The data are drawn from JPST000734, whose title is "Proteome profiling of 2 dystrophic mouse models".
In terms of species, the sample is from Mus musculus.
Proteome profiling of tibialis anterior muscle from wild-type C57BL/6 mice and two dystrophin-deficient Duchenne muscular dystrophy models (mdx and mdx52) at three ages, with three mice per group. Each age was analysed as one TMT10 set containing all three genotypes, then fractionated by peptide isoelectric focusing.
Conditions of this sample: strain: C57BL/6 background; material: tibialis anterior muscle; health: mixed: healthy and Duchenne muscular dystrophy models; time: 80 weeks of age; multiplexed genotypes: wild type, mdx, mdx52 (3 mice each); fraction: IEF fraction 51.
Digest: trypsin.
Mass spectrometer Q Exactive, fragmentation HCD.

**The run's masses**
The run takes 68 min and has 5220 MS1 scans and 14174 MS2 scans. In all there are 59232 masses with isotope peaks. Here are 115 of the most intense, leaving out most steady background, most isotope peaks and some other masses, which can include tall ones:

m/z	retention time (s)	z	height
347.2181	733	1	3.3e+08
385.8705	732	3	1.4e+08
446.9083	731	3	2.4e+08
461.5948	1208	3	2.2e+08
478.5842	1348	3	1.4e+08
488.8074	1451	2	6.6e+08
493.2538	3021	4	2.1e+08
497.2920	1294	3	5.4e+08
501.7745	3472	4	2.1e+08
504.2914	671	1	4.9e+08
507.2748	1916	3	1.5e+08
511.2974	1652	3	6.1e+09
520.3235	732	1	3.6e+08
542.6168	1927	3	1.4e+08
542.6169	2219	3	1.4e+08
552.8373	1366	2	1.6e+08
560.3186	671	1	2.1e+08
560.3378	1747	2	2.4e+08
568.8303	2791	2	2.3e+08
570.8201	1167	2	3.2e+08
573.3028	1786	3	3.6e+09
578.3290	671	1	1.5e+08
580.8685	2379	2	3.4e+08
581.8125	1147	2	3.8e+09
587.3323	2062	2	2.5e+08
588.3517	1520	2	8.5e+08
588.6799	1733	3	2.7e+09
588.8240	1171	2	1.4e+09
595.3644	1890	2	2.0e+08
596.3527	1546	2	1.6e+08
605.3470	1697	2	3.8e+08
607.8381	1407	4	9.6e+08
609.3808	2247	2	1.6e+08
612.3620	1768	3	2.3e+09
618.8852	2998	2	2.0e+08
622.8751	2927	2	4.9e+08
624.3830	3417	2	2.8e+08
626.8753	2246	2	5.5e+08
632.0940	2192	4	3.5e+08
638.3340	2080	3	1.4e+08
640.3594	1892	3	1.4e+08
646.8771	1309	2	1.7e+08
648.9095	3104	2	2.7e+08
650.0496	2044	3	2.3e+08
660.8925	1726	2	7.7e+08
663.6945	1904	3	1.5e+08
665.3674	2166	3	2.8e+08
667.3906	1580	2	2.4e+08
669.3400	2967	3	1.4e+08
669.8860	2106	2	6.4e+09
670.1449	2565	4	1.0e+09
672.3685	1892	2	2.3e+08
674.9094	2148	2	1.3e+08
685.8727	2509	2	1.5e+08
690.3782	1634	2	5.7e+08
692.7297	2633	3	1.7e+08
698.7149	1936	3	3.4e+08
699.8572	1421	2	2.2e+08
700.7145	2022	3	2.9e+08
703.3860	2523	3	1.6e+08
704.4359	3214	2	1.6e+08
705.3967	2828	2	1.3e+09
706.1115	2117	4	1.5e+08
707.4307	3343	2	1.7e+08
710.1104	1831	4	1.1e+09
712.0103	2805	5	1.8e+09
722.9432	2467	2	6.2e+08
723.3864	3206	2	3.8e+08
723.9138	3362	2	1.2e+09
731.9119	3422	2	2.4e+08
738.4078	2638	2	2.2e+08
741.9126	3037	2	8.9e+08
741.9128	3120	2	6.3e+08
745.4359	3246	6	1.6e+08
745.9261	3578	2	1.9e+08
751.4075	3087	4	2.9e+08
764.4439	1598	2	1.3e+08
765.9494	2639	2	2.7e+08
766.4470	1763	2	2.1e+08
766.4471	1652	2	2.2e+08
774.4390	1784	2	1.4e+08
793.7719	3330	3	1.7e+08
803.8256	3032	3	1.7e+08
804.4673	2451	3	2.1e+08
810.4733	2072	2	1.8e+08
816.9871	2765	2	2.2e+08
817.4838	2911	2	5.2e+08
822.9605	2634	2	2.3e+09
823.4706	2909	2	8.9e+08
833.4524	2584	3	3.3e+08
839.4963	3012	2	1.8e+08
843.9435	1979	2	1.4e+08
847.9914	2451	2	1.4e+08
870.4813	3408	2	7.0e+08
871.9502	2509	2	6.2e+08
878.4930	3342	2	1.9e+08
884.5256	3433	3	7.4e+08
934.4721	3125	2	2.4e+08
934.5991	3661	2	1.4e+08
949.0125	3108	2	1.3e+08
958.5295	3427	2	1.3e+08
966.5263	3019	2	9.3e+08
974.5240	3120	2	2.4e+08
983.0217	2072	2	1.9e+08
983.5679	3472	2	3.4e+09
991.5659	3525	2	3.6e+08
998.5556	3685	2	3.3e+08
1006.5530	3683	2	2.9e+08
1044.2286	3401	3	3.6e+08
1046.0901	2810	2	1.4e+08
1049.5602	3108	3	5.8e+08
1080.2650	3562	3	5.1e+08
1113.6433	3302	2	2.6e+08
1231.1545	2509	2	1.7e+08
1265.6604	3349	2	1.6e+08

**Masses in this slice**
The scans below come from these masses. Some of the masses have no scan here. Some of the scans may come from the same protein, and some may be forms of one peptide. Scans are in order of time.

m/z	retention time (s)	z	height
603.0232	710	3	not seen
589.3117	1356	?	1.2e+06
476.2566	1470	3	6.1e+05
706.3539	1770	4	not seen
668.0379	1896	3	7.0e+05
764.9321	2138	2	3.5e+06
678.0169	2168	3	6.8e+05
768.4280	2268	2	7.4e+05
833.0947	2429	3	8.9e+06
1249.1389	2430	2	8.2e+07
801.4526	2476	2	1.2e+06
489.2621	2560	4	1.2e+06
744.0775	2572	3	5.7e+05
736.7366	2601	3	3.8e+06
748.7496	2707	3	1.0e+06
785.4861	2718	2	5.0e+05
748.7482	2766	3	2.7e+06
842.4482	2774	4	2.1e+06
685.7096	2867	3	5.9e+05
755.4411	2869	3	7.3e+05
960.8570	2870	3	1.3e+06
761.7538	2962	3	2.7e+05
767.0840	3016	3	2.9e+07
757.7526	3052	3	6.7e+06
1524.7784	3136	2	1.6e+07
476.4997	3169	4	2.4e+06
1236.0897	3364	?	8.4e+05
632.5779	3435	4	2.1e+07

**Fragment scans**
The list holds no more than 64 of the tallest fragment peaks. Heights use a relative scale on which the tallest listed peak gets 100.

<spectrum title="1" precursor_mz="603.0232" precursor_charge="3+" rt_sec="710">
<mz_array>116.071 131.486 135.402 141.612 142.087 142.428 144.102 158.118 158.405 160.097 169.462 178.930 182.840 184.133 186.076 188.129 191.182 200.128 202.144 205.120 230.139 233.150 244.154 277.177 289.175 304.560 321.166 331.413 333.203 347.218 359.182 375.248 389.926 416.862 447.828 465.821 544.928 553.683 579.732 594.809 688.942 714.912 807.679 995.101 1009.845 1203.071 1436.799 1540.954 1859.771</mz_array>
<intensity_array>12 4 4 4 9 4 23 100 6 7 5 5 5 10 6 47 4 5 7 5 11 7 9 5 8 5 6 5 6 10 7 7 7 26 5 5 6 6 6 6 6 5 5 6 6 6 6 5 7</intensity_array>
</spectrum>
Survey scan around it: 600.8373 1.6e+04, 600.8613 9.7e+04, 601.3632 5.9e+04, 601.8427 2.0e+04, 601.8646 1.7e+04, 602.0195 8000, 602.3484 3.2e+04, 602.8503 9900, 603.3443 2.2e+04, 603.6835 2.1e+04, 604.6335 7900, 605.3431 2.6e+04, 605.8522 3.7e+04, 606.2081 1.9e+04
Sequences that fit: unknown

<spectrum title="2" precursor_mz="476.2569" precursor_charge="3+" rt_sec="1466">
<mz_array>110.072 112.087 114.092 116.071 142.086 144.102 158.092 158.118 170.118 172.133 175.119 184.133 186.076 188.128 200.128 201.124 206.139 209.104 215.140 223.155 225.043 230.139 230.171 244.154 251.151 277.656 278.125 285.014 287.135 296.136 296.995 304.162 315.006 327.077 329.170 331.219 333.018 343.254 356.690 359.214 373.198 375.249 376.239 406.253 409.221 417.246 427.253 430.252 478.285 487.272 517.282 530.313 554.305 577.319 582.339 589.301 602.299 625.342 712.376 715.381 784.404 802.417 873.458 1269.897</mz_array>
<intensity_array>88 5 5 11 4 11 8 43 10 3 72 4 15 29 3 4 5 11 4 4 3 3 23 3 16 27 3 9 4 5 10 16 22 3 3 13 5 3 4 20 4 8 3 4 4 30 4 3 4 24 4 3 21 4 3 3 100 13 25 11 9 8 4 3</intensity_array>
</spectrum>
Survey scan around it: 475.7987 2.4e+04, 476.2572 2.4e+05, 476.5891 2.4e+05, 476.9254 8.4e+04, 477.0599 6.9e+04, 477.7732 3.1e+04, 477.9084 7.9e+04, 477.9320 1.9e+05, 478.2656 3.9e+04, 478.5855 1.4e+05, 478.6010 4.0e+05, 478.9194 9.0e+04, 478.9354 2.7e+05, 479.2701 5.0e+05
Sequences that fit: {"(tmt)-EQDLSAHLER": "75%"}
Peak assignments:
mz,ion
110.072,immonium H
112.087,immonium R-NH3
158.092,y1-NH3
175.119,y1
201.124,internal LS
209.104,internal AH
223.155,internal HL-CO
230.171,tag ion
251.151,internal HL
277.656,y4²⁺
278.125,internal SAH-H2O
287.135,y2-NH3
296.136,internal SAH
304.162,y2
331.219,a1
356.690,y6²⁺
359.214,b1
409.221,internal LSAH
417.246,y3
487.272,b2
554.305,y4
602.299,b3
625.342,y5
712.376,y6
715.381,b4
784.404,b5-H2O
802.417,b5
873.458,b6

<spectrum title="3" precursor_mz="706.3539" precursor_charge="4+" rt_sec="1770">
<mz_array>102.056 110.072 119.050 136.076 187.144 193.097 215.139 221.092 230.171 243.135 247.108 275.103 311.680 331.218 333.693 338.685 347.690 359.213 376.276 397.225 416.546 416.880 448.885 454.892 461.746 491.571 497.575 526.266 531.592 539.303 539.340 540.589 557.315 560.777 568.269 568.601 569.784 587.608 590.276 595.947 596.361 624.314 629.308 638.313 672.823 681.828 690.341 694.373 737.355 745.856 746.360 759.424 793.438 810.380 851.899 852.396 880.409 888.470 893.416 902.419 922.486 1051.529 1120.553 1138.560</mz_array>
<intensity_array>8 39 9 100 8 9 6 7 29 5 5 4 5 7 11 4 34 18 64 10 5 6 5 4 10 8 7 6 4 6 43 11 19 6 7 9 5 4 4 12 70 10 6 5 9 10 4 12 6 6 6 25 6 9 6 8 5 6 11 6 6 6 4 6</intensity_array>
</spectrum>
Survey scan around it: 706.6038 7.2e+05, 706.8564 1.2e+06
Sequences that fit: {"(tmt)-EPTHVEESHSQQ(deam)TTLEYGYK(tmt)": "70%", "(tmt)-EPTHVEESHSQ(deam)QTTLEYGYK(tmt)": "25%"}
Positional isomers that this scan does not fully resolve.
Protein: Titin (Ttn, A2ASS6)
Peak assignments under the best match:
mz,ion
102.056,immonium E
110.072,immonium H
136.076,immonium Y
187.144,internal TL-CO
193.097,internal YG-CO
215.139,internal TL
221.092,internal YG
230.171,tag ion
243.135,internal LE
331.218,a1
338.685,b4-H2O²⁺
347.690,b4²⁺
359.213,b1
376.276,y1
397.225,b5²⁺
454.892,b10³⁺
461.746,b6²⁺
497.575,b11³⁺
526.266,b7²⁺
539.303,b3-H2O
539.340,y2
540.589,b12³⁺
557.315,b3
560.777,b8-H2O²⁺
569.784,b8²⁺
596.361,y3
629.308,b9-H2O²⁺
638.313,b9²⁺
672.823,b10-H2O²⁺
681.828,b10²⁺
694.373,b4
745.856,b11²⁺
746.360,b11²⁺ 13C
759.424,y4
793.438,b5
810.380,b12²⁺
851.899,b13-H2O²⁺
852.396,b13-NH3²⁺
888.470,y5
902.419,b14-H2O²⁺
922.486,b6
1051.529,b7
1120.553,b8-H2O
1138.560,b8

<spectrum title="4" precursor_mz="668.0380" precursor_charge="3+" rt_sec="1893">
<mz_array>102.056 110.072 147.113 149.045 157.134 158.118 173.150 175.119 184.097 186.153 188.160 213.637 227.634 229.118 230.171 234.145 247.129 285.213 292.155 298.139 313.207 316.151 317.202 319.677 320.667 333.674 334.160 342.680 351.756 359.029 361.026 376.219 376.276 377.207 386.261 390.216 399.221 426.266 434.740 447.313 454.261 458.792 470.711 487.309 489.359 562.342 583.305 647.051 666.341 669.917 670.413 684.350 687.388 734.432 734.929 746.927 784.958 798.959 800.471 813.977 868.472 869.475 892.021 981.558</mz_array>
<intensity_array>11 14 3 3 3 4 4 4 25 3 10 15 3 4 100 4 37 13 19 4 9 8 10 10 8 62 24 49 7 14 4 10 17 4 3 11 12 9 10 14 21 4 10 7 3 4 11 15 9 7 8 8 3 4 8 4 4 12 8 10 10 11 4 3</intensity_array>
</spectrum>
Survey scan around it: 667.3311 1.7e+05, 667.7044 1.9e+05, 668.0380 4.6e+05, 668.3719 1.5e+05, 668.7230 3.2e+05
Sequences that fit: unidentified

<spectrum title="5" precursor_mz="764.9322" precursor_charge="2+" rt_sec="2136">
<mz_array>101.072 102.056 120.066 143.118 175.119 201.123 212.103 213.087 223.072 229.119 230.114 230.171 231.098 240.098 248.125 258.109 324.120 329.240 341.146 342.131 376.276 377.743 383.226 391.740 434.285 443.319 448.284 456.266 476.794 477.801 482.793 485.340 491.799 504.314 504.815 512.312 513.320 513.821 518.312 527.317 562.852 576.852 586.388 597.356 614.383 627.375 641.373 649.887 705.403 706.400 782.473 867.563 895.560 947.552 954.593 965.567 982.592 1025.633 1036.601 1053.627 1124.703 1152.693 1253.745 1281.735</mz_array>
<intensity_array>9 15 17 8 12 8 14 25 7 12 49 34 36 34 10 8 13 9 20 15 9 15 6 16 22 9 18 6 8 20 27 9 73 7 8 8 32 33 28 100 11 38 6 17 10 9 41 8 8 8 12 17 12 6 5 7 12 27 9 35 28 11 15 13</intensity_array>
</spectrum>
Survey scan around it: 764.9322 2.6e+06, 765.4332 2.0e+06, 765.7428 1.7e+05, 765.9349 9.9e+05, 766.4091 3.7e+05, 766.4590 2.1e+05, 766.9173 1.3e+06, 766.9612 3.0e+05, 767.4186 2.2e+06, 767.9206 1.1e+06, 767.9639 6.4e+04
Sequences that fit: {"(tmt)-VREPAISAVEQT": "99%"}
Protein: Titin (Ttn, A2ASS6)
Peak assignments:
mz,ion
101.072,immonium Q
102.056,y1-H2O
120.066,y1
201.123,internal IS
229.119,internal VE
230.114,y2-H2O
230.171,tag ion
231.098,y2-NH3
240.098,internal EQ-H2O
248.125,y2
258.109,internal EQ
329.240,b1
448.284,b6²⁺
482.793,b7-H2O²⁺
485.340,b2
491.799,b7²⁺
518.312,b8-H2O²⁺
527.317,b8²⁺
576.852,b9²⁺
586.388,a3
597.356,b3-NH3
614.383,b3
641.373,b10²⁺
705.403,b11²⁺
782.473,b5
867.563,a6
895.560,b6
954.593,a7
965.567,b7-NH3
982.592,b7
1025.633,a8
1036.601,b8-NH3
1053.627,b8
1124.703,a9
1152.693,b9
1253.745,a10
1281.735,b10

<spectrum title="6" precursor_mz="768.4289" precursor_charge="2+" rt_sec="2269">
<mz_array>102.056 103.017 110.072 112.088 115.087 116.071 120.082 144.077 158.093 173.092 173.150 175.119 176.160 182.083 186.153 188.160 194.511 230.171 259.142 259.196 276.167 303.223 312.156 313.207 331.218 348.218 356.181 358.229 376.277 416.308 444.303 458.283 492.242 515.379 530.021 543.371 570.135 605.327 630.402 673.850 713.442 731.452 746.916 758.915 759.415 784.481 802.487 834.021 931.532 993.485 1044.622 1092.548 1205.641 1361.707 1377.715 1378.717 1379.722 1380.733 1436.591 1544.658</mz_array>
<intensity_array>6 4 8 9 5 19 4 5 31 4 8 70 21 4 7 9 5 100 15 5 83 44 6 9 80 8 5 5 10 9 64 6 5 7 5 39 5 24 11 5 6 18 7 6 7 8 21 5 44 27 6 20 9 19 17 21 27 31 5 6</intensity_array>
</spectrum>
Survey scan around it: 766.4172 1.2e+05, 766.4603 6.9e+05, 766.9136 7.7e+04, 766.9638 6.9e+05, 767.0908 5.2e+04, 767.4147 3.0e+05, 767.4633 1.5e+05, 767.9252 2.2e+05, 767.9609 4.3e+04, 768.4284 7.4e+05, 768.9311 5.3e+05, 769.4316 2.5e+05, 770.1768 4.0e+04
Sequences that fit: {"(tmt)-TIVSTAQ(deam)ISETR": "99%"}
Protein: Titin (Ttn, A2ASS6)
Peak assignments:
mz,ion
102.056,immonium E
112.088,immonium R-NH3
158.093,y1-NH3
173.092,internal TA
175.119,y1
230.171,tag ion
259.142,y2-NH3
276.167,y2
303.223,a1
331.218,b1
416.308,a2
444.303,b2
492.242,y4
515.379,a3
543.371,b3
605.327,y5
630.402,b4
713.442,b5-H2O
731.452,b5
784.481,b6-H2O
802.487,b6
931.532,b7
993.485,y9
1044.622,b8
1092.548,y10
1205.641,y11

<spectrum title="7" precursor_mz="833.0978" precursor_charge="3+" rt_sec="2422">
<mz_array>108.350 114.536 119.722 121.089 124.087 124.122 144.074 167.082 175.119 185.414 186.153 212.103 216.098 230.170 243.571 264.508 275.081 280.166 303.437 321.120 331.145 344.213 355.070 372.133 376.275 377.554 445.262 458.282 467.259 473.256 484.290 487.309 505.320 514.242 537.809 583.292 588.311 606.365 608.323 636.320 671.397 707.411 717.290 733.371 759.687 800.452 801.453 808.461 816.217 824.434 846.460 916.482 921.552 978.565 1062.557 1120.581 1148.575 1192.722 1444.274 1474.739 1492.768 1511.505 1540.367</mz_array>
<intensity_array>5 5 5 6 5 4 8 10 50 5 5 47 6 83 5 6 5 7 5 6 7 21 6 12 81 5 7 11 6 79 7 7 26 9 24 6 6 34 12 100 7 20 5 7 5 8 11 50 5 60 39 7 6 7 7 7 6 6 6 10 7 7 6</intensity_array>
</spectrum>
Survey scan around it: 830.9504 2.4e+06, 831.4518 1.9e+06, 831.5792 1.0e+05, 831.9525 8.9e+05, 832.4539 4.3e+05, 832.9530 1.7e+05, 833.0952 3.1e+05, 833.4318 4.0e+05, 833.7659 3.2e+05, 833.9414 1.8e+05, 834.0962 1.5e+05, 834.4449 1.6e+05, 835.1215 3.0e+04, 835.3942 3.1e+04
Sequences that fit: {"(tmt)-NEYPLSQSPNC(cam)GITTTEK(tmt)": "99%"}
Protein: Titin (Ttn, A2ASS6)
Peak assignments:
mz,ion
212.103,internal PN
216.098,internal SQ
230.170,tag ion
275.081,internal NC(cam)
331.145,internal C(cam)GI
344.213,b1
372.133,internal PNC(cam)
376.275,y1
445.262,a2
473.256,b2
487.309,y2-H2O
505.320,y2
606.365,y3
608.323,a3
636.320,b3
707.411,y4
733.371,b4
808.461,y5
846.460,b5
921.552,y6
978.565,y7
1120.581,y8-H2O
1148.575,b8

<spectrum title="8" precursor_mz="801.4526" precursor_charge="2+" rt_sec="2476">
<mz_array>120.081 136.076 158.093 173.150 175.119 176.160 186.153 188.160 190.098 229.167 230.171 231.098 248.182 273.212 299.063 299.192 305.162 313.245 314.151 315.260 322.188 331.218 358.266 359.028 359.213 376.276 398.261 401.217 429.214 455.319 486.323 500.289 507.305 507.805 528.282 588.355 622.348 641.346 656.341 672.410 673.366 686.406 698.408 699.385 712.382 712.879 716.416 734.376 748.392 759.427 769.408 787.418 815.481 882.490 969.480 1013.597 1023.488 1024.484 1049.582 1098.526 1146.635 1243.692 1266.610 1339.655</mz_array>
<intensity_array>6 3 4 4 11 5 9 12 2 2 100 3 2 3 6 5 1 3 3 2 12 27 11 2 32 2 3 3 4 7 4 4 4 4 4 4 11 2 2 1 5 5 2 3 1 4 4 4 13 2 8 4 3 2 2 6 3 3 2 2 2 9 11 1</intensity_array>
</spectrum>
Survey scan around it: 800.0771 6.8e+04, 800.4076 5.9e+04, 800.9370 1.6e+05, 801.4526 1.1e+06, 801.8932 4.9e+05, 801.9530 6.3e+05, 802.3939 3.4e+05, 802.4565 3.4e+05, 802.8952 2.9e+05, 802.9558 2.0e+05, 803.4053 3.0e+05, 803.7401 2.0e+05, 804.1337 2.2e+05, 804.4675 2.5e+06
Sequences that fit: {"(tmt)-EPPSFVQK(tmt)PD": "99%"}
Protein: Titin (Ttn, A2ASS6)
Peak assignments:
mz,ion
120.081,immonium F
230.171,tag ion
231.098,y2
331.218,a1
359.213,b1
429.214,internal PPSF
528.282,internal PPSFV
588.355,y3
622.348,y9²⁺
656.341,internal PPSFVQ
686.406,b8²⁺
698.408,y4-H2O
699.385,y4-NH3
716.416,y4
759.427,a5
769.408,b5-H2O
787.418,b5
815.481,y5
1049.582,y7
1146.635,y8
1243.692,y9

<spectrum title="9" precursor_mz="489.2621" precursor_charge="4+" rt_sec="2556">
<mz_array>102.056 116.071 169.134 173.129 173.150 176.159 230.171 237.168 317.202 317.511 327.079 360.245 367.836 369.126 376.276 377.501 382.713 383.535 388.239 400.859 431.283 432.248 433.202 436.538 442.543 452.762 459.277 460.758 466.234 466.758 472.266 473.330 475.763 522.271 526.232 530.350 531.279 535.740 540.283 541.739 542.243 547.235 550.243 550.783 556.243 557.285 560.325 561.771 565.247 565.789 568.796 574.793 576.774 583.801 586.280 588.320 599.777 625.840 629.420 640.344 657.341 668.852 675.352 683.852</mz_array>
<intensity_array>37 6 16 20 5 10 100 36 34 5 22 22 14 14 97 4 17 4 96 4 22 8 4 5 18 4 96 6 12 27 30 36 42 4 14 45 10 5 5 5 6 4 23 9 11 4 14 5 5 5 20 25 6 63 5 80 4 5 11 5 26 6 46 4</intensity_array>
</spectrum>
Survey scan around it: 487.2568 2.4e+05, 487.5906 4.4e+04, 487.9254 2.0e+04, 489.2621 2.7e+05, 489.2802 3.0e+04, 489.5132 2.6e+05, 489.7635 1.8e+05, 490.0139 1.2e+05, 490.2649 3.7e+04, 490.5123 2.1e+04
Sequences that fit: no peptide assigned

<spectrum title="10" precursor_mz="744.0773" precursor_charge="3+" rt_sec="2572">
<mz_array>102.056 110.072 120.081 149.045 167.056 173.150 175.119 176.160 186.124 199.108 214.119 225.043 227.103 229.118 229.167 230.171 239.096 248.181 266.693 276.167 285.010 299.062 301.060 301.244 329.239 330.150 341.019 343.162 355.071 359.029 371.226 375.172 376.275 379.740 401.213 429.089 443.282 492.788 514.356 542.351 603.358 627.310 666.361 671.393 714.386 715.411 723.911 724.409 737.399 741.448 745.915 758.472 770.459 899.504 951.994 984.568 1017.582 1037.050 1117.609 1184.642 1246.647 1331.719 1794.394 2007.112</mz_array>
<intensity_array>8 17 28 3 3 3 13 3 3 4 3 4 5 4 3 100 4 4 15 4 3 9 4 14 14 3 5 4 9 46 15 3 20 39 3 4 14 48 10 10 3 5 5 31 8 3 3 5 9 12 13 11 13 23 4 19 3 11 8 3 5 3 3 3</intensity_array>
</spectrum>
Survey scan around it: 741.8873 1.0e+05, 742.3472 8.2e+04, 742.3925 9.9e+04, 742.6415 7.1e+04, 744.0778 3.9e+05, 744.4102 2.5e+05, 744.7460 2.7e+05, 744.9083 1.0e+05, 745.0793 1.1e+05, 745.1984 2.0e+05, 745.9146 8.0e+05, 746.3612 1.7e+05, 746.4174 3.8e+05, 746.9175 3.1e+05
Sequences that fit: {"(tmt)-VNVEVEFAEPEPERK(tmt)": "99%"}
Protein: Titin (Ttn, A2ASS6)
Peak assignments:
mz,ion
102.056,immonium E
120.081,immonium F
186.124,internal NV-CO
199.108,internal EP-CO
214.119,internal NV
227.103,internal EP
229.118,internal VE
230.171,tag ion
266.693,y2²⁺
301.244,a1
329.239,b1
343.162,internal NVE
371.226,y4-NH3²⁺
376.275,y1
379.740,y4²⁺
443.282,b2
492.788,y6²⁺
514.356,a3
542.351,b3
666.361,y9²⁺
671.393,b4
741.448,y4-NH3
758.472,y4
770.459,b5
899.504,b6
984.568,y6
1117.609,b8
1184.642,y8
1246.647,b9
1331.719,y9

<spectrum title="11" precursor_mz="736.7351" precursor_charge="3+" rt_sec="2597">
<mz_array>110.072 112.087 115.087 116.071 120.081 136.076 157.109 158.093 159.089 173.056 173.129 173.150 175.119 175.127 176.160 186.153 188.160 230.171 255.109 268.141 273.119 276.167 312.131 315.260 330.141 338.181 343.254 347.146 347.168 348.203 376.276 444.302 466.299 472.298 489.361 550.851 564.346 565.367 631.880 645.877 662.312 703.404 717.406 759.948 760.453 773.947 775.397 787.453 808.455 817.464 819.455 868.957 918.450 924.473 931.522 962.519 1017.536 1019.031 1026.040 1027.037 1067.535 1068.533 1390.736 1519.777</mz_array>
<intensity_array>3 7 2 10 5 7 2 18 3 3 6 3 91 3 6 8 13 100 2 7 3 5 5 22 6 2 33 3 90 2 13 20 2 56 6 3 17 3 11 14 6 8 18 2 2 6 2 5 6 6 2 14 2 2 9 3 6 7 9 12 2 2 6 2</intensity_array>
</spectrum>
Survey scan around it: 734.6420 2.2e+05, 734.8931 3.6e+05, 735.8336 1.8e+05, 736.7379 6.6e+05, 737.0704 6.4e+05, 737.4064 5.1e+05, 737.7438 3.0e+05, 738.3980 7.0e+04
Sequences that fit: {"(tmt)-LEPSNK(tmt)YE(me)ISIDGDR": "90%"}
Protein: Titin (Ttn, A2ASS6)
Peak assignments:
mz,ion
112.087,immonium R-NH3
136.076,immonium Y
157.109,y1-H2O
158.093,y1-NH3
173.056,internal DG
175.119,y1
230.171,tag ion
273.119,y2-NH3
315.260,a1
330.141,y3-NH3
343.254,b1
347.168,y3
444.302,a2
472.298,b2
564.346,b6²⁺
645.877,b7²⁺
662.312,y6
717.406,b8²⁺
773.947,b9²⁺
775.397,y7
808.455,b10-H2O²⁺
817.464,b10²⁺
819.455,internal PSNK(tmt)Y
868.957,y13²⁺
918.450,y8
924.473,y14-H2O²⁺
931.522,b12²⁺
962.519,internal PSNK(tmt)YE(me)
1017.536,b14²⁺

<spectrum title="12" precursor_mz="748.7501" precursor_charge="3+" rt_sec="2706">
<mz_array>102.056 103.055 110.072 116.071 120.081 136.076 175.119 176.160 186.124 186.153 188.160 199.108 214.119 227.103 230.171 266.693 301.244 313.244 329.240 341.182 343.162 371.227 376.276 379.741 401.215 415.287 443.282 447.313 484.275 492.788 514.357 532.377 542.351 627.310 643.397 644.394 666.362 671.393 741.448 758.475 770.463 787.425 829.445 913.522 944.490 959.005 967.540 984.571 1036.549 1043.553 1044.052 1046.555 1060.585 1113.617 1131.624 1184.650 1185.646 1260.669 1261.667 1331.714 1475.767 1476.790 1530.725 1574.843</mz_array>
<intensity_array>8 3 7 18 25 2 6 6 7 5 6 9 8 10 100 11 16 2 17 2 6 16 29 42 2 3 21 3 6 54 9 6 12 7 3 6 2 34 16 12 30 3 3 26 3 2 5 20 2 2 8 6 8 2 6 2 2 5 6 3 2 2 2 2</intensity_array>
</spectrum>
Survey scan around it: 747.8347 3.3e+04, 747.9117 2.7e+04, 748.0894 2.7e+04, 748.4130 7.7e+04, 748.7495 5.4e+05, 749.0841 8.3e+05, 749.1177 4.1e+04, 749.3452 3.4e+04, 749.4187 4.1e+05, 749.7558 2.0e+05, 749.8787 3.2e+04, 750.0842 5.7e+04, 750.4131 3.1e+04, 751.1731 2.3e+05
Against scan 10, this peptide measures about 14.02 Da heavier. The peaks in common include that scan's y2²⁺, y4, y4²⁺, y6, y6²⁺, y8, y9 and y9²⁺. Shifted by that mass: that scan's b6 to 913.522, b8 to 1131.624, b9 to 1260.669.
Sequences that fit: {"(tmt)-VNVEVE(me)FAEPEPERK(tmt)": "90%"}
Protein: Titin (Ttn, A2ASS6)
Peak assignments:
mz,ion
102.056,immonium E
120.081,immonium F
186.124,internal NV-CO
199.108,internal EP-CO
214.119,internal NV
227.103,internal EP
230.171,tag ion
266.693,y2²⁺
301.244,a1
329.240,b1
343.162,internal NVE
371.227,y4-NH3²⁺
376.276,y1
379.741,y4²⁺
415.287,a2
443.282,b2
484.275,y6-NH3²⁺
492.788,y6²⁺
514.357,a3
532.377,y2
542.351,b3
643.397,a4
644.394,y3-NH3
666.362,y9²⁺
671.393,b4
741.448,y4-NH3
758.475,y4
770.463,b5
787.425,y11²⁺
913.522,b6
967.540,y6-NH3
984.571,y6
1043.553,b7-NH3
1060.585,b7
1113.617,y7
1131.624,b8
1184.650,y8
1185.646,y8 13C
1260.669,b9
1261.667,b9 13C
1331.714,y9

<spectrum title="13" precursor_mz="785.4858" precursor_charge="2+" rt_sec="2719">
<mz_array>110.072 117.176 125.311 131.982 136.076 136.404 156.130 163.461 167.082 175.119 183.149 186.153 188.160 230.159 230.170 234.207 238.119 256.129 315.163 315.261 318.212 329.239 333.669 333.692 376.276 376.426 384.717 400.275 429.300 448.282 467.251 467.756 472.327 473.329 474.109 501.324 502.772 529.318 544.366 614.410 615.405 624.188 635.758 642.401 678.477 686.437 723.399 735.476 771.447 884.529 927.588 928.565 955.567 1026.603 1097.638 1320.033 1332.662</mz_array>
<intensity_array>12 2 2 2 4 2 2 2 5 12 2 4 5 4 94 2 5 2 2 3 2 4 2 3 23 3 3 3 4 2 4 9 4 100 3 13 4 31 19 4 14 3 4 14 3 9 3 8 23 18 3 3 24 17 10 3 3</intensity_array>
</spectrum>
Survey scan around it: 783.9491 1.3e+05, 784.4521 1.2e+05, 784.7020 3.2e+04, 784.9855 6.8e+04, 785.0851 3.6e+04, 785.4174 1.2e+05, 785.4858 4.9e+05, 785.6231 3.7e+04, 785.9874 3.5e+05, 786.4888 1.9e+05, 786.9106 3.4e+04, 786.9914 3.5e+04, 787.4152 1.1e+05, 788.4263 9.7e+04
Sequences that fit: {"(tmt)-AK(succ)LELAAAPK(tmt)": "90%"}
Protein: Titin (Ttn, A2ASS6)
Peak assignments:
mz,ion
230.170,tag ion
376.276,y1
473.329,y2
501.324,a2
529.318,b2
544.366,y3
614.410,a3
615.405,y4
642.401,b3
686.437,y5
771.447,b4
884.529,b5
928.565,y7
955.567,b6
1026.603,b7
1097.638,b8

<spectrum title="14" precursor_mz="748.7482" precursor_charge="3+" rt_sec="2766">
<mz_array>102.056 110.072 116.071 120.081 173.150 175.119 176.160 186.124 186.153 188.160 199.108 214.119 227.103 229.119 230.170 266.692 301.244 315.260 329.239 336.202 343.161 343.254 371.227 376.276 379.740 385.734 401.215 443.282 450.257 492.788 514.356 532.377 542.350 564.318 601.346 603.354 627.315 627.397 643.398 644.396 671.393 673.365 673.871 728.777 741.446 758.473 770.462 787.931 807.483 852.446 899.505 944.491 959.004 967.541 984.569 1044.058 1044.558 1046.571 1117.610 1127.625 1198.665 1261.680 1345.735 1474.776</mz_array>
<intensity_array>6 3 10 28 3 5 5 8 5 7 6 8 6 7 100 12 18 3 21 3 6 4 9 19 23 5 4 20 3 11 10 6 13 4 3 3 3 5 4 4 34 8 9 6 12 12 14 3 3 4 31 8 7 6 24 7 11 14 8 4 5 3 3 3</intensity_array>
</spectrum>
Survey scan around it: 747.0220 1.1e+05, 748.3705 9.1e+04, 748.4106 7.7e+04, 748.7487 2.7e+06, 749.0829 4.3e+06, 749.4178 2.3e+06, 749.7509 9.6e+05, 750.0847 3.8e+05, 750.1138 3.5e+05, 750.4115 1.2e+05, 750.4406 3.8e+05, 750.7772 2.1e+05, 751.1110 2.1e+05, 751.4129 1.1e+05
The same precursor as scan 12. A modification may sit on another residue here, which would move the fragments between the two sites. Shared peaks include scan 12's b5, y1, y2, y2²⁺, y4, y4²⁺, y6 and y6²⁺.
Sequences that fit: {"(tmt)-VNVEVEFAE(me)PEPERK(tmt)": "90%"}
Protein: Titin (Ttn, A2ASS6)
Peak assignments:
mz,ion
102.056,immonium E
120.081,immonium F
186.124,internal NV-CO
199.108,internal PE-CO
214.119,internal NV
227.103,internal PE
229.119,internal VE
230.170,tag ion
266.692,y2²⁺
301.244,a1
329.239,b1
343.161,internal NVE
371.227,y4-NH3²⁺
376.276,y1
379.740,y4²⁺
443.282,b2
492.788,y6²⁺
514.356,a3
532.377,y2
542.350,b3
564.318,y7²⁺
643.398,a4
644.396,y3-NH3
671.393,b4
673.365,y9²⁺
673.871,y9²⁺ 13C
741.446,y4-NH3
758.473,y4
770.462,b5
899.505,b6
967.541,y6-NH3
984.569,y6
1046.571,b7
1117.610,b8
1127.625,y7
1198.665,y8
1345.735,y9
1474.776,y10

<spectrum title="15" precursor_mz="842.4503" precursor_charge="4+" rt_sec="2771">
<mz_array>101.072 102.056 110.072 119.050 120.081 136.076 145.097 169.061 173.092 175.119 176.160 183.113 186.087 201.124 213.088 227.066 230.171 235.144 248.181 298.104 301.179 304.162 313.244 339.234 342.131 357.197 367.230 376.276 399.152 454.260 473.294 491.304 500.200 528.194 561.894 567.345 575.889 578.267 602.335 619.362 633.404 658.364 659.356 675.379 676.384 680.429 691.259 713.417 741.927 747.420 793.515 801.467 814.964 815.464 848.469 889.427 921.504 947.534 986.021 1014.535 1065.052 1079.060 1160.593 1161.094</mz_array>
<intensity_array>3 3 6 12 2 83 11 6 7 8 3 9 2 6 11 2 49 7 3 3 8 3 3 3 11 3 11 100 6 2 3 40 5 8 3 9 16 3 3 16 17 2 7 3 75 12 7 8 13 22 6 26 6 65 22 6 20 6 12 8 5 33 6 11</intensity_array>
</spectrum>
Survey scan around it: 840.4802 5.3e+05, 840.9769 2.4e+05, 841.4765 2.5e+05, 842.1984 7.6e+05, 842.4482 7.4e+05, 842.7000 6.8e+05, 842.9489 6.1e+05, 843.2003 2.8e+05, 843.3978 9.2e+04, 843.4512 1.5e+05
Sequences that fit: {"(tmt)-HSLIIK(tmt)DC(cam)GFPDEGEYVVTAGQDK(tmt) picked at isotope +1": "99%"}
Protein: Titin (Ttn, A2ASS6)
Peak assignments:
mz,ion
101.072,immonium Q
102.056,immonium E
110.072,immonium H
120.081,immonium F
136.076,immonium Y
145.097,internal TA-CO
173.092,internal TA
183.113,internal SL-H2O
186.087,internal GQ
201.124,internal SL
213.088,internal PD
230.171,tag ion
301.179,y3-H2O²⁺
339.234,a1
342.131,internal PDE
367.230,b1
376.276,y1
399.152,internal PDEG
454.260,b2
473.294,y2-H2O
491.304,y2
528.194,internal PDEGE
567.345,b3
575.889,b6²⁺
602.335,y3-NH3
619.362,y3
633.404,b7²⁺
659.356,y4-NH3
676.384,y4
680.429,b4
691.259,internal PDEGEY
713.417,b8²⁺
741.927,b9²⁺
747.420,y5
793.515,b5
815.464,b10²⁺
848.469,y6
921.504,b12²⁺
947.534,y7
986.021,b13²⁺
1014.535,b14²⁺
1079.060,b15²⁺
1160.593,b16²⁺
1161.094,b16²⁺ 13C

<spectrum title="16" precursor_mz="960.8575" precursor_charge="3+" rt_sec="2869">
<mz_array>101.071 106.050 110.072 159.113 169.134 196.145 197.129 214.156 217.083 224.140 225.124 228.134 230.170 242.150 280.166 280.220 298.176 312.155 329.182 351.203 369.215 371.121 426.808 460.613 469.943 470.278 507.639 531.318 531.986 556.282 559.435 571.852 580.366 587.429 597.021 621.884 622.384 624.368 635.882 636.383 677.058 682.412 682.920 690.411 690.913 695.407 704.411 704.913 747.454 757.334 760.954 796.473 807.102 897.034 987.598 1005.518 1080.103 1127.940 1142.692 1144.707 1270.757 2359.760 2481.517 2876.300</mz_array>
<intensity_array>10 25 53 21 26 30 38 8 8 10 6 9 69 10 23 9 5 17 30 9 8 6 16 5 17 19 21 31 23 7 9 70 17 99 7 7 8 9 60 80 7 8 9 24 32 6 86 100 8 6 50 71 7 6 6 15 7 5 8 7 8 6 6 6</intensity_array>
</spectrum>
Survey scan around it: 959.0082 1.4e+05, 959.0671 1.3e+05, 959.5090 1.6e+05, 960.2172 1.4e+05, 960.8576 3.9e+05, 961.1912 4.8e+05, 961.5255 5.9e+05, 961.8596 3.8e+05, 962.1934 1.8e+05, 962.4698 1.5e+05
Sequences that fit: {"(tmt)-K(tmt)PPVFDQHLAPVTASEGDSVQLS": "90%"}
Protein: Titin (Ttn, A2ASS6)
Peak assignments:
mz,ion
101.071,immonium Q
106.050,y1
110.072,immonium H
169.134,internal PV-CO
197.129,internal PV
214.156,internal QL-CO
217.083,internal SE
228.134,internal VQ
230.170,tag ion
242.150,internal QL
280.166,internal PVT-H2O
298.176,internal PVT
329.182,y3-H2O
369.215,internal APVT
559.435,a1
571.852,b6²⁺
587.429,b1
635.882,b7²⁺
636.383,b7²⁺ 13C
695.407,b8-H2O²⁺
704.411,b8²⁺
704.913,b8²⁺ 13C
760.954,b9²⁺
796.473,b10²⁺
1080.103,b16-NH3²⁺
1142.692,b6
1270.757,b7

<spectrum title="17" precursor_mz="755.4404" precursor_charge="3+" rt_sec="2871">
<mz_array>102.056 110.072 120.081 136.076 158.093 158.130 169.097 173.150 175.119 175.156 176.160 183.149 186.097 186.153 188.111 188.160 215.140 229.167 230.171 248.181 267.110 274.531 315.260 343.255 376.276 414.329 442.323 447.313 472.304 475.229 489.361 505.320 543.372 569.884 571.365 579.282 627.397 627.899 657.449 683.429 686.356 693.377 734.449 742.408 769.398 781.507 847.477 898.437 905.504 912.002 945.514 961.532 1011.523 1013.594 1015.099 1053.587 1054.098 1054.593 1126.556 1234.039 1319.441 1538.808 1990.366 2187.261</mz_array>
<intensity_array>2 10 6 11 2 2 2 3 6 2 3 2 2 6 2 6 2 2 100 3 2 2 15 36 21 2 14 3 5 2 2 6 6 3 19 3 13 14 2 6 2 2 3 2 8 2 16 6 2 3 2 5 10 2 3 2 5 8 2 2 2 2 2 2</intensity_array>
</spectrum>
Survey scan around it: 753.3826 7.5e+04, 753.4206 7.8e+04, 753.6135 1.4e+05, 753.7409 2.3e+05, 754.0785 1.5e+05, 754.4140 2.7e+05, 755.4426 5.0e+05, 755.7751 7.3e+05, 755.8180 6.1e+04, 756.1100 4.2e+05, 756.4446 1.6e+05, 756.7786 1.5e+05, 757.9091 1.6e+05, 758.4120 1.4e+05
Sequences that fit: {"(tmt)-IVEPLK(tmt)DIETM(diox)EK(tmt)": "90%"}
Protein: Titin (Ttn, A2ASS6)
Peak assignments:
mz,ion
102.056,immonium E
230.171,tag ion
315.260,a1
343.255,b1
376.276,y1
414.329,a2
442.323,b2
505.320,y2
543.372,a3
569.884,b6²⁺
571.365,b3
627.397,b7²⁺
627.899,b7²⁺ 13C
683.429,internal PLK(tmt)D
742.408,y8²⁺
769.398,y4
781.507,b5
847.477,y10²⁺
898.437,y5
912.002,y11²⁺
961.532,y12²⁺
1011.523,y6
1126.556,y7

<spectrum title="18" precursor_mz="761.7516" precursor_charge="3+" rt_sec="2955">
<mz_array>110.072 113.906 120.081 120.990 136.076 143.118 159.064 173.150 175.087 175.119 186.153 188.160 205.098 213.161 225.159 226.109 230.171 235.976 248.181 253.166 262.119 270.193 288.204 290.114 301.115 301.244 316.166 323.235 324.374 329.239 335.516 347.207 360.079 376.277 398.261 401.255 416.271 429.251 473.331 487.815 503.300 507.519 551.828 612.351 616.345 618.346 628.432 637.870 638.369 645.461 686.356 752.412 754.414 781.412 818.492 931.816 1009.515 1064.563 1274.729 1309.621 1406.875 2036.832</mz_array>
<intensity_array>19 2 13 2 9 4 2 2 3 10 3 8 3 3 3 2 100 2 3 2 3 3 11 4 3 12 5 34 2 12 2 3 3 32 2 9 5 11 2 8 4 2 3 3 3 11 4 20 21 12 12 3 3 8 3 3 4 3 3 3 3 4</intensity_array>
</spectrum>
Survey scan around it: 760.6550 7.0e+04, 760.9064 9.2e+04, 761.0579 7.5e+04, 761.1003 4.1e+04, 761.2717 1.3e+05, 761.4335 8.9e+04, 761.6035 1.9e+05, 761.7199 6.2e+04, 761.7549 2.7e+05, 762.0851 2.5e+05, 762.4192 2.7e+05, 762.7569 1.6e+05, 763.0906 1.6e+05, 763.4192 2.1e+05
Sequences that fit: {"(tmt)-VSW(ox)YLDGNEITDLRK(tmt)": "90%"}
Protein: Titin (Ttn, A2ASS6)
Peak assignments:
mz,ion
136.076,immonium Y
230.171,tag ion
301.115,internal GNE
301.244,a1
323.235,y3²⁺
329.239,b1
376.277,y1
398.261,b2-H2O
416.271,b2
487.815,y6²⁺
618.346,b3
628.432,y3-NH3
637.870,y9²⁺
638.369,y9²⁺ 13C
645.461,y3
781.412,b4
1009.515,b6
1274.729,y9
1309.621,b9

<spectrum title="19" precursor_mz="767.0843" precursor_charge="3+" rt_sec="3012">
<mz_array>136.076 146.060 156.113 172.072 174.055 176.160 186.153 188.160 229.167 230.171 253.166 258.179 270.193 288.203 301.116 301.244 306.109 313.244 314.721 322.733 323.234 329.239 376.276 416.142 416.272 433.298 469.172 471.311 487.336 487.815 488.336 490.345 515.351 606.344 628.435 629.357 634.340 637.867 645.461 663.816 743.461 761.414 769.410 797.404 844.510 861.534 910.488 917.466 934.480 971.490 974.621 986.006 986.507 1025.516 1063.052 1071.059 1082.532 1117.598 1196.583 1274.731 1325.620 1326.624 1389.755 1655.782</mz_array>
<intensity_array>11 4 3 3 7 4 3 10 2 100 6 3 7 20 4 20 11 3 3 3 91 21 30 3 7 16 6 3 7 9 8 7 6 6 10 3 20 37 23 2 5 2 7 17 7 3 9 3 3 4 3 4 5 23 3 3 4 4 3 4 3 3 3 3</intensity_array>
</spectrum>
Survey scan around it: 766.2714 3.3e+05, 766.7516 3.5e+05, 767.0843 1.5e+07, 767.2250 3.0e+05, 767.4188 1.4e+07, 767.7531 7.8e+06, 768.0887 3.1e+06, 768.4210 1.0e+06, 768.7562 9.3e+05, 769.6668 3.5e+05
Relative to scan 18, the neutral mass is about 16.00 Da heavier. The peaks in common include that scan's b1, b2, y1, y3, y3²⁺, y6²⁺, y9 and y9²⁺. Shifted by that mass: scan 18's b3 to 634.340, b4 to 797.404, b6 to 1025.516, b9 to 1325.620.
Sequences that fit: {"(tmt)-VSW(diox)YLDGNEITDLRK(tmt)": "90%"}
Protein: Titin (Ttn, A2ASS6)
Peak assignments:
mz,ion
136.076,immonium Y
172.072,internal GN
230.171,tag ion
258.179,y2-NH3²⁺
270.193,internal LR
301.116,internal GNE
301.244,a1
306.109,internal SW(diox)
314.721,y3-NH3²⁺
323.234,y3²⁺
329.239,b1
376.276,y1
416.142,internal DGNE
416.272,b2
469.172,internal SW(diox)Y
487.815,y6²⁺
515.351,y2-NH3
606.344,a3
628.435,y3-NH3
629.357,y9-NH3²⁺
634.340,b3
637.867,y9²⁺
645.461,y3
743.461,y4-NH3
761.414,precursor-NH3³⁺
769.410,a4
797.404,b4
844.510,y5-NH3
861.534,y5
910.488,b5
974.621,y6
986.006,y14²⁺
986.507,y14²⁺ 13C
1025.516,b6
1082.532,b7
1196.583,b8
1274.731,y9
1325.620,b9
1326.624,b9 13C
1389.755,y10

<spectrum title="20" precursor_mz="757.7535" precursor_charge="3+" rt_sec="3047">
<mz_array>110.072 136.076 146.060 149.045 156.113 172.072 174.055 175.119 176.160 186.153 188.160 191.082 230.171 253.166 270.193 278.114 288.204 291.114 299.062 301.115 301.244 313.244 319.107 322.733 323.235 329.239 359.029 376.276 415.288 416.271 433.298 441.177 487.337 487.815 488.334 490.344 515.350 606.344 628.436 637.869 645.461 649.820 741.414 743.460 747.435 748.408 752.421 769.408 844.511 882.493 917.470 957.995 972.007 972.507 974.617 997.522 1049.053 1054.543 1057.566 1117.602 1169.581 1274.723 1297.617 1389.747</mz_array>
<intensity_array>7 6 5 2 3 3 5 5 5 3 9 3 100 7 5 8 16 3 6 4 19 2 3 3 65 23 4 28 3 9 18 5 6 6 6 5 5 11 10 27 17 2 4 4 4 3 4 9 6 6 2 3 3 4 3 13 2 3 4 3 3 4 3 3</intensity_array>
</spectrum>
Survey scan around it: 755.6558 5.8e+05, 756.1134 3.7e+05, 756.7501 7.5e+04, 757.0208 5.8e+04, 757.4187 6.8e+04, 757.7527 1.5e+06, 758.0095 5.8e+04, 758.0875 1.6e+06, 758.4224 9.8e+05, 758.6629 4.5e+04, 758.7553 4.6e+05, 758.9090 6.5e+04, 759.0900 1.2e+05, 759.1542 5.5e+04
Relative to scan 18, the neutral mass is about 11.99 Da lighter. Shared peaks include that scan's b1, b2, y1, y3, y3²⁺, y6²⁺, y9 and y9²⁺. Shifted by that mass: scan 18's b3 to 606.344, b4 to 769.408, b6 to 997.522, b9 to 1297.617.
Sequences that fit: {"(tmt)-VSW(kyn)YLDGNEITDLRK(tmt)": "90%"}
Protein: Titin (Ttn, A2ASS6)
Peak assignments:
mz,ion
136.076,immonium Y
172.072,internal GN
230.171,tag ion
270.193,internal LR
278.114,internal SW(kyn)
301.115,internal GNE
301.244,a1
323.235,y3²⁺
329.239,b1
376.276,y1
416.271,b2
441.177,internal SW(kyn)Y
487.815,y6²⁺
515.350,y2-NH3
606.344,b3
628.436,y3-NH3
637.869,y9²⁺
645.461,y3
741.414,a4
743.460,y4-NH3
769.408,b4
844.511,y5-NH3
882.493,b5
972.007,y14²⁺
972.507,y14²⁺ 13C
974.617,y6
997.522,b6
1054.543,b7
1274.723,y9
1297.617,b9
1389.747,y10

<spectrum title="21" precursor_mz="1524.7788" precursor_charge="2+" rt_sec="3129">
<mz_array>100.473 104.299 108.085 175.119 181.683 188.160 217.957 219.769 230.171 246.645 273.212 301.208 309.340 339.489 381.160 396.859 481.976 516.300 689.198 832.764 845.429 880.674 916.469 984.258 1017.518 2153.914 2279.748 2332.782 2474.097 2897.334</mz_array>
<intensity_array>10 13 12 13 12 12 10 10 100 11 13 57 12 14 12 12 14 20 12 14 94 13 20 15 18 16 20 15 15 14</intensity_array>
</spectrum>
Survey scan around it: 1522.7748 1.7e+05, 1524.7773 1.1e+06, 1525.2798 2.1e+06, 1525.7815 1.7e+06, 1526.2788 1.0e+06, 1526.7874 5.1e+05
Sequences that fit: {"(tmt)-ATNGSGQATSTAELLVTAETAPPNFSQR": "60%"}
Protein: Titin (Ttn, A2ASS6), if the peptide is right
Peak assignments:
mz,ion
175.119,y1
230.171,tag ion
273.212,a1
301.208,b1
516.300,b3
845.429,b7
916.469,b8
1017.518,b9

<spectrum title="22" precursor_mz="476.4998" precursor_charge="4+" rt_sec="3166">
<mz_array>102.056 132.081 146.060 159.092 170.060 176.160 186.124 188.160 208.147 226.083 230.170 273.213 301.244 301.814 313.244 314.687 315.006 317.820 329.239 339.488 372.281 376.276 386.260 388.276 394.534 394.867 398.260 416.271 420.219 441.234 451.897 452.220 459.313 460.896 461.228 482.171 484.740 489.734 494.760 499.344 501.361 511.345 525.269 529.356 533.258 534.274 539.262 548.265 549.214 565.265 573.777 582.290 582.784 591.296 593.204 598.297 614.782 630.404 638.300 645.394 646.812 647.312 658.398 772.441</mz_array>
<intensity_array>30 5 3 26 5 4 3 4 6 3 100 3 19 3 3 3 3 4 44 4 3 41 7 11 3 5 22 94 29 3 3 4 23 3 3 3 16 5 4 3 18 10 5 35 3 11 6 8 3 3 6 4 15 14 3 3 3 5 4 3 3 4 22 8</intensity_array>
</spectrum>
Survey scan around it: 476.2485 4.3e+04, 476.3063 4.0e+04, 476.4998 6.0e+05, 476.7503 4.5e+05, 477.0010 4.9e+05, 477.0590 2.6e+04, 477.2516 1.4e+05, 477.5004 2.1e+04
Sequences that fit: {"(tmt)-VSLENVEGVWM(ox)K(tmt), carrying a calcium ion in place of two protons (+37.947 Da) at an undetermined site": "70%", "(tmt)-VSLENVEGVW(ox)MK(tmt) and a calcium ion in place of two protons (+37.947 Da), position not fixed by the fragments": "20%"}
Positional isomers that this scan does not fully resolve.
Protein: Titin (Ttn, A2ASS6)
Peak assignments under the best match:
mz,ion
102.056,immonium E
159.092,immonium W
230.170,tag ion
301.244,a1
329.239,b1
376.276,y1
388.276,a2
398.260,b2-H2O
416.271,b2
459.313,y2-CH4SO
501.361,a3
511.345,b3-H2O
529.356,b3
614.782,y8-NH3²⁺
630.404,a4
645.394,y3-CH4SO
658.398,b4
772.441,b5

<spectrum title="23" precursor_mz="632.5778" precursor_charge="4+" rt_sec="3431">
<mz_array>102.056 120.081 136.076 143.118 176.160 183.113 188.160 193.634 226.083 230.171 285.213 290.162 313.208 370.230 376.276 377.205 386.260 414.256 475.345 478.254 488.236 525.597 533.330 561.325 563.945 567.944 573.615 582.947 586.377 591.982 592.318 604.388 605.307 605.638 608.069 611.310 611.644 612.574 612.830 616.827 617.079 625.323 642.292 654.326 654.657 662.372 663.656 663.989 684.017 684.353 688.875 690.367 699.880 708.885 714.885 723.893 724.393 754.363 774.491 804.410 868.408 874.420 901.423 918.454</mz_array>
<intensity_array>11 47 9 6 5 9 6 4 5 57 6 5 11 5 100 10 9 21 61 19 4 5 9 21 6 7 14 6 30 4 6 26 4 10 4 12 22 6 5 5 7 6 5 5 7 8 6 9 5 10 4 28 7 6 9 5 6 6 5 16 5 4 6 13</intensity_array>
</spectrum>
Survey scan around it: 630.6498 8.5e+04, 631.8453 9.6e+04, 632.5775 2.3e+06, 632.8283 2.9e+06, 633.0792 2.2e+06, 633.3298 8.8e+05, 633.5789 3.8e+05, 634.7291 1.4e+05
Sequences that fit: unknown

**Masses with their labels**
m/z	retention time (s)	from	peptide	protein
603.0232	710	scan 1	not assigned	-
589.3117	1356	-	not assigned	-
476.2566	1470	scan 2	(tmt)-EQDLSAHLER (uncertain)	-
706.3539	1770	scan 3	(tmt)-EPTHVEESHSQQ(deam)TTLEYGYK(tmt) (site uncertain)	Ttn
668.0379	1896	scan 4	not assigned	-
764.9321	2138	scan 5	(tmt)-VREPAISAVEQT	Ttn
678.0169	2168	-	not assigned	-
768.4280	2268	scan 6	(tmt)-TIVSTAQ(deam)ISETR	Ttn
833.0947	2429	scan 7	(tmt)-NEYPLSQSPNC(cam)GITTTEK(tmt)	Ttn
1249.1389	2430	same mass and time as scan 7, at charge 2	(tmt)-NEYPLSQSPNC(cam)GITTTEK(tmt)	Ttn
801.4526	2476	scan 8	(tmt)-EPPSFVQK(tmt)PD	Ttn
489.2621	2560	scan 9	not assigned	-
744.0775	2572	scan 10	(tmt)-VNVEVEFAEPEPERK(tmt)	Ttn
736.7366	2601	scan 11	(tmt)-LEPSNK(tmt)YE(me)ISIDGDR	Ttn
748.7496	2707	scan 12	(tmt)-VNVEVE(me)FAEPEPERK(tmt)	Ttn
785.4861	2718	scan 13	(tmt)-AK(succ)LELAAAPK(tmt)	Ttn
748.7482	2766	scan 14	(tmt)-VNVEVEFAE(me)PEPERK(tmt)	Ttn
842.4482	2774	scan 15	(tmt)-HSLIIK(tmt)DC(cam)GFPDEGEYVVTAGQDK(tmt) picked at isotope +1	Ttn
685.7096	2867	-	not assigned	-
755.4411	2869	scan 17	(tmt)-IVEPLK(tmt)DIETM(diox)EK(tmt)	Ttn
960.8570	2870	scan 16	(tmt)-K(tmt)PPVFDQHLAPVTASEGDSVQLS	Ttn
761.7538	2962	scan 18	(tmt)-VSW(ox)YLDGNEITDLRK(tmt)	Ttn
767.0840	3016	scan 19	(tmt)-VSW(diox)YLDGNEITDLRK(tmt)	Ttn
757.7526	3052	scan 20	(tmt)-VSW(kyn)YLDGNEITDLRK(tmt)	Ttn
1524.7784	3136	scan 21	(tmt)-ATNGSGQATSTAELLVTAETAPPNFSQR (uncertain)	Ttn, if the peptide is right
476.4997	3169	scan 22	(tmt)-VSLENVEGVWM(ox)K(tmt) + a calcium ion in place of two protons (+37.947 Da) (site open) (site uncertain)	Ttn
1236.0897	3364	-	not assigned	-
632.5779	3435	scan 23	not assigned	-

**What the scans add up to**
- Scans 3, 5, 6, 7, 8, 10, 11, 12, 13, 14, 15, 16, 17, 18, 19, 20 and 22: 13 peptides of Titin (Ttn, A2ASS6). These scans cover residues 206-217, 437-448, 720-739, 1651-1665, 2385-2396, 5781-5795, 7851-7868, 8661-8670, 9232-9254, 9585-9599, 14525-14537, 14577-14600 and 14781-14790 of its 35213 residues. Scan 21 may belong here too.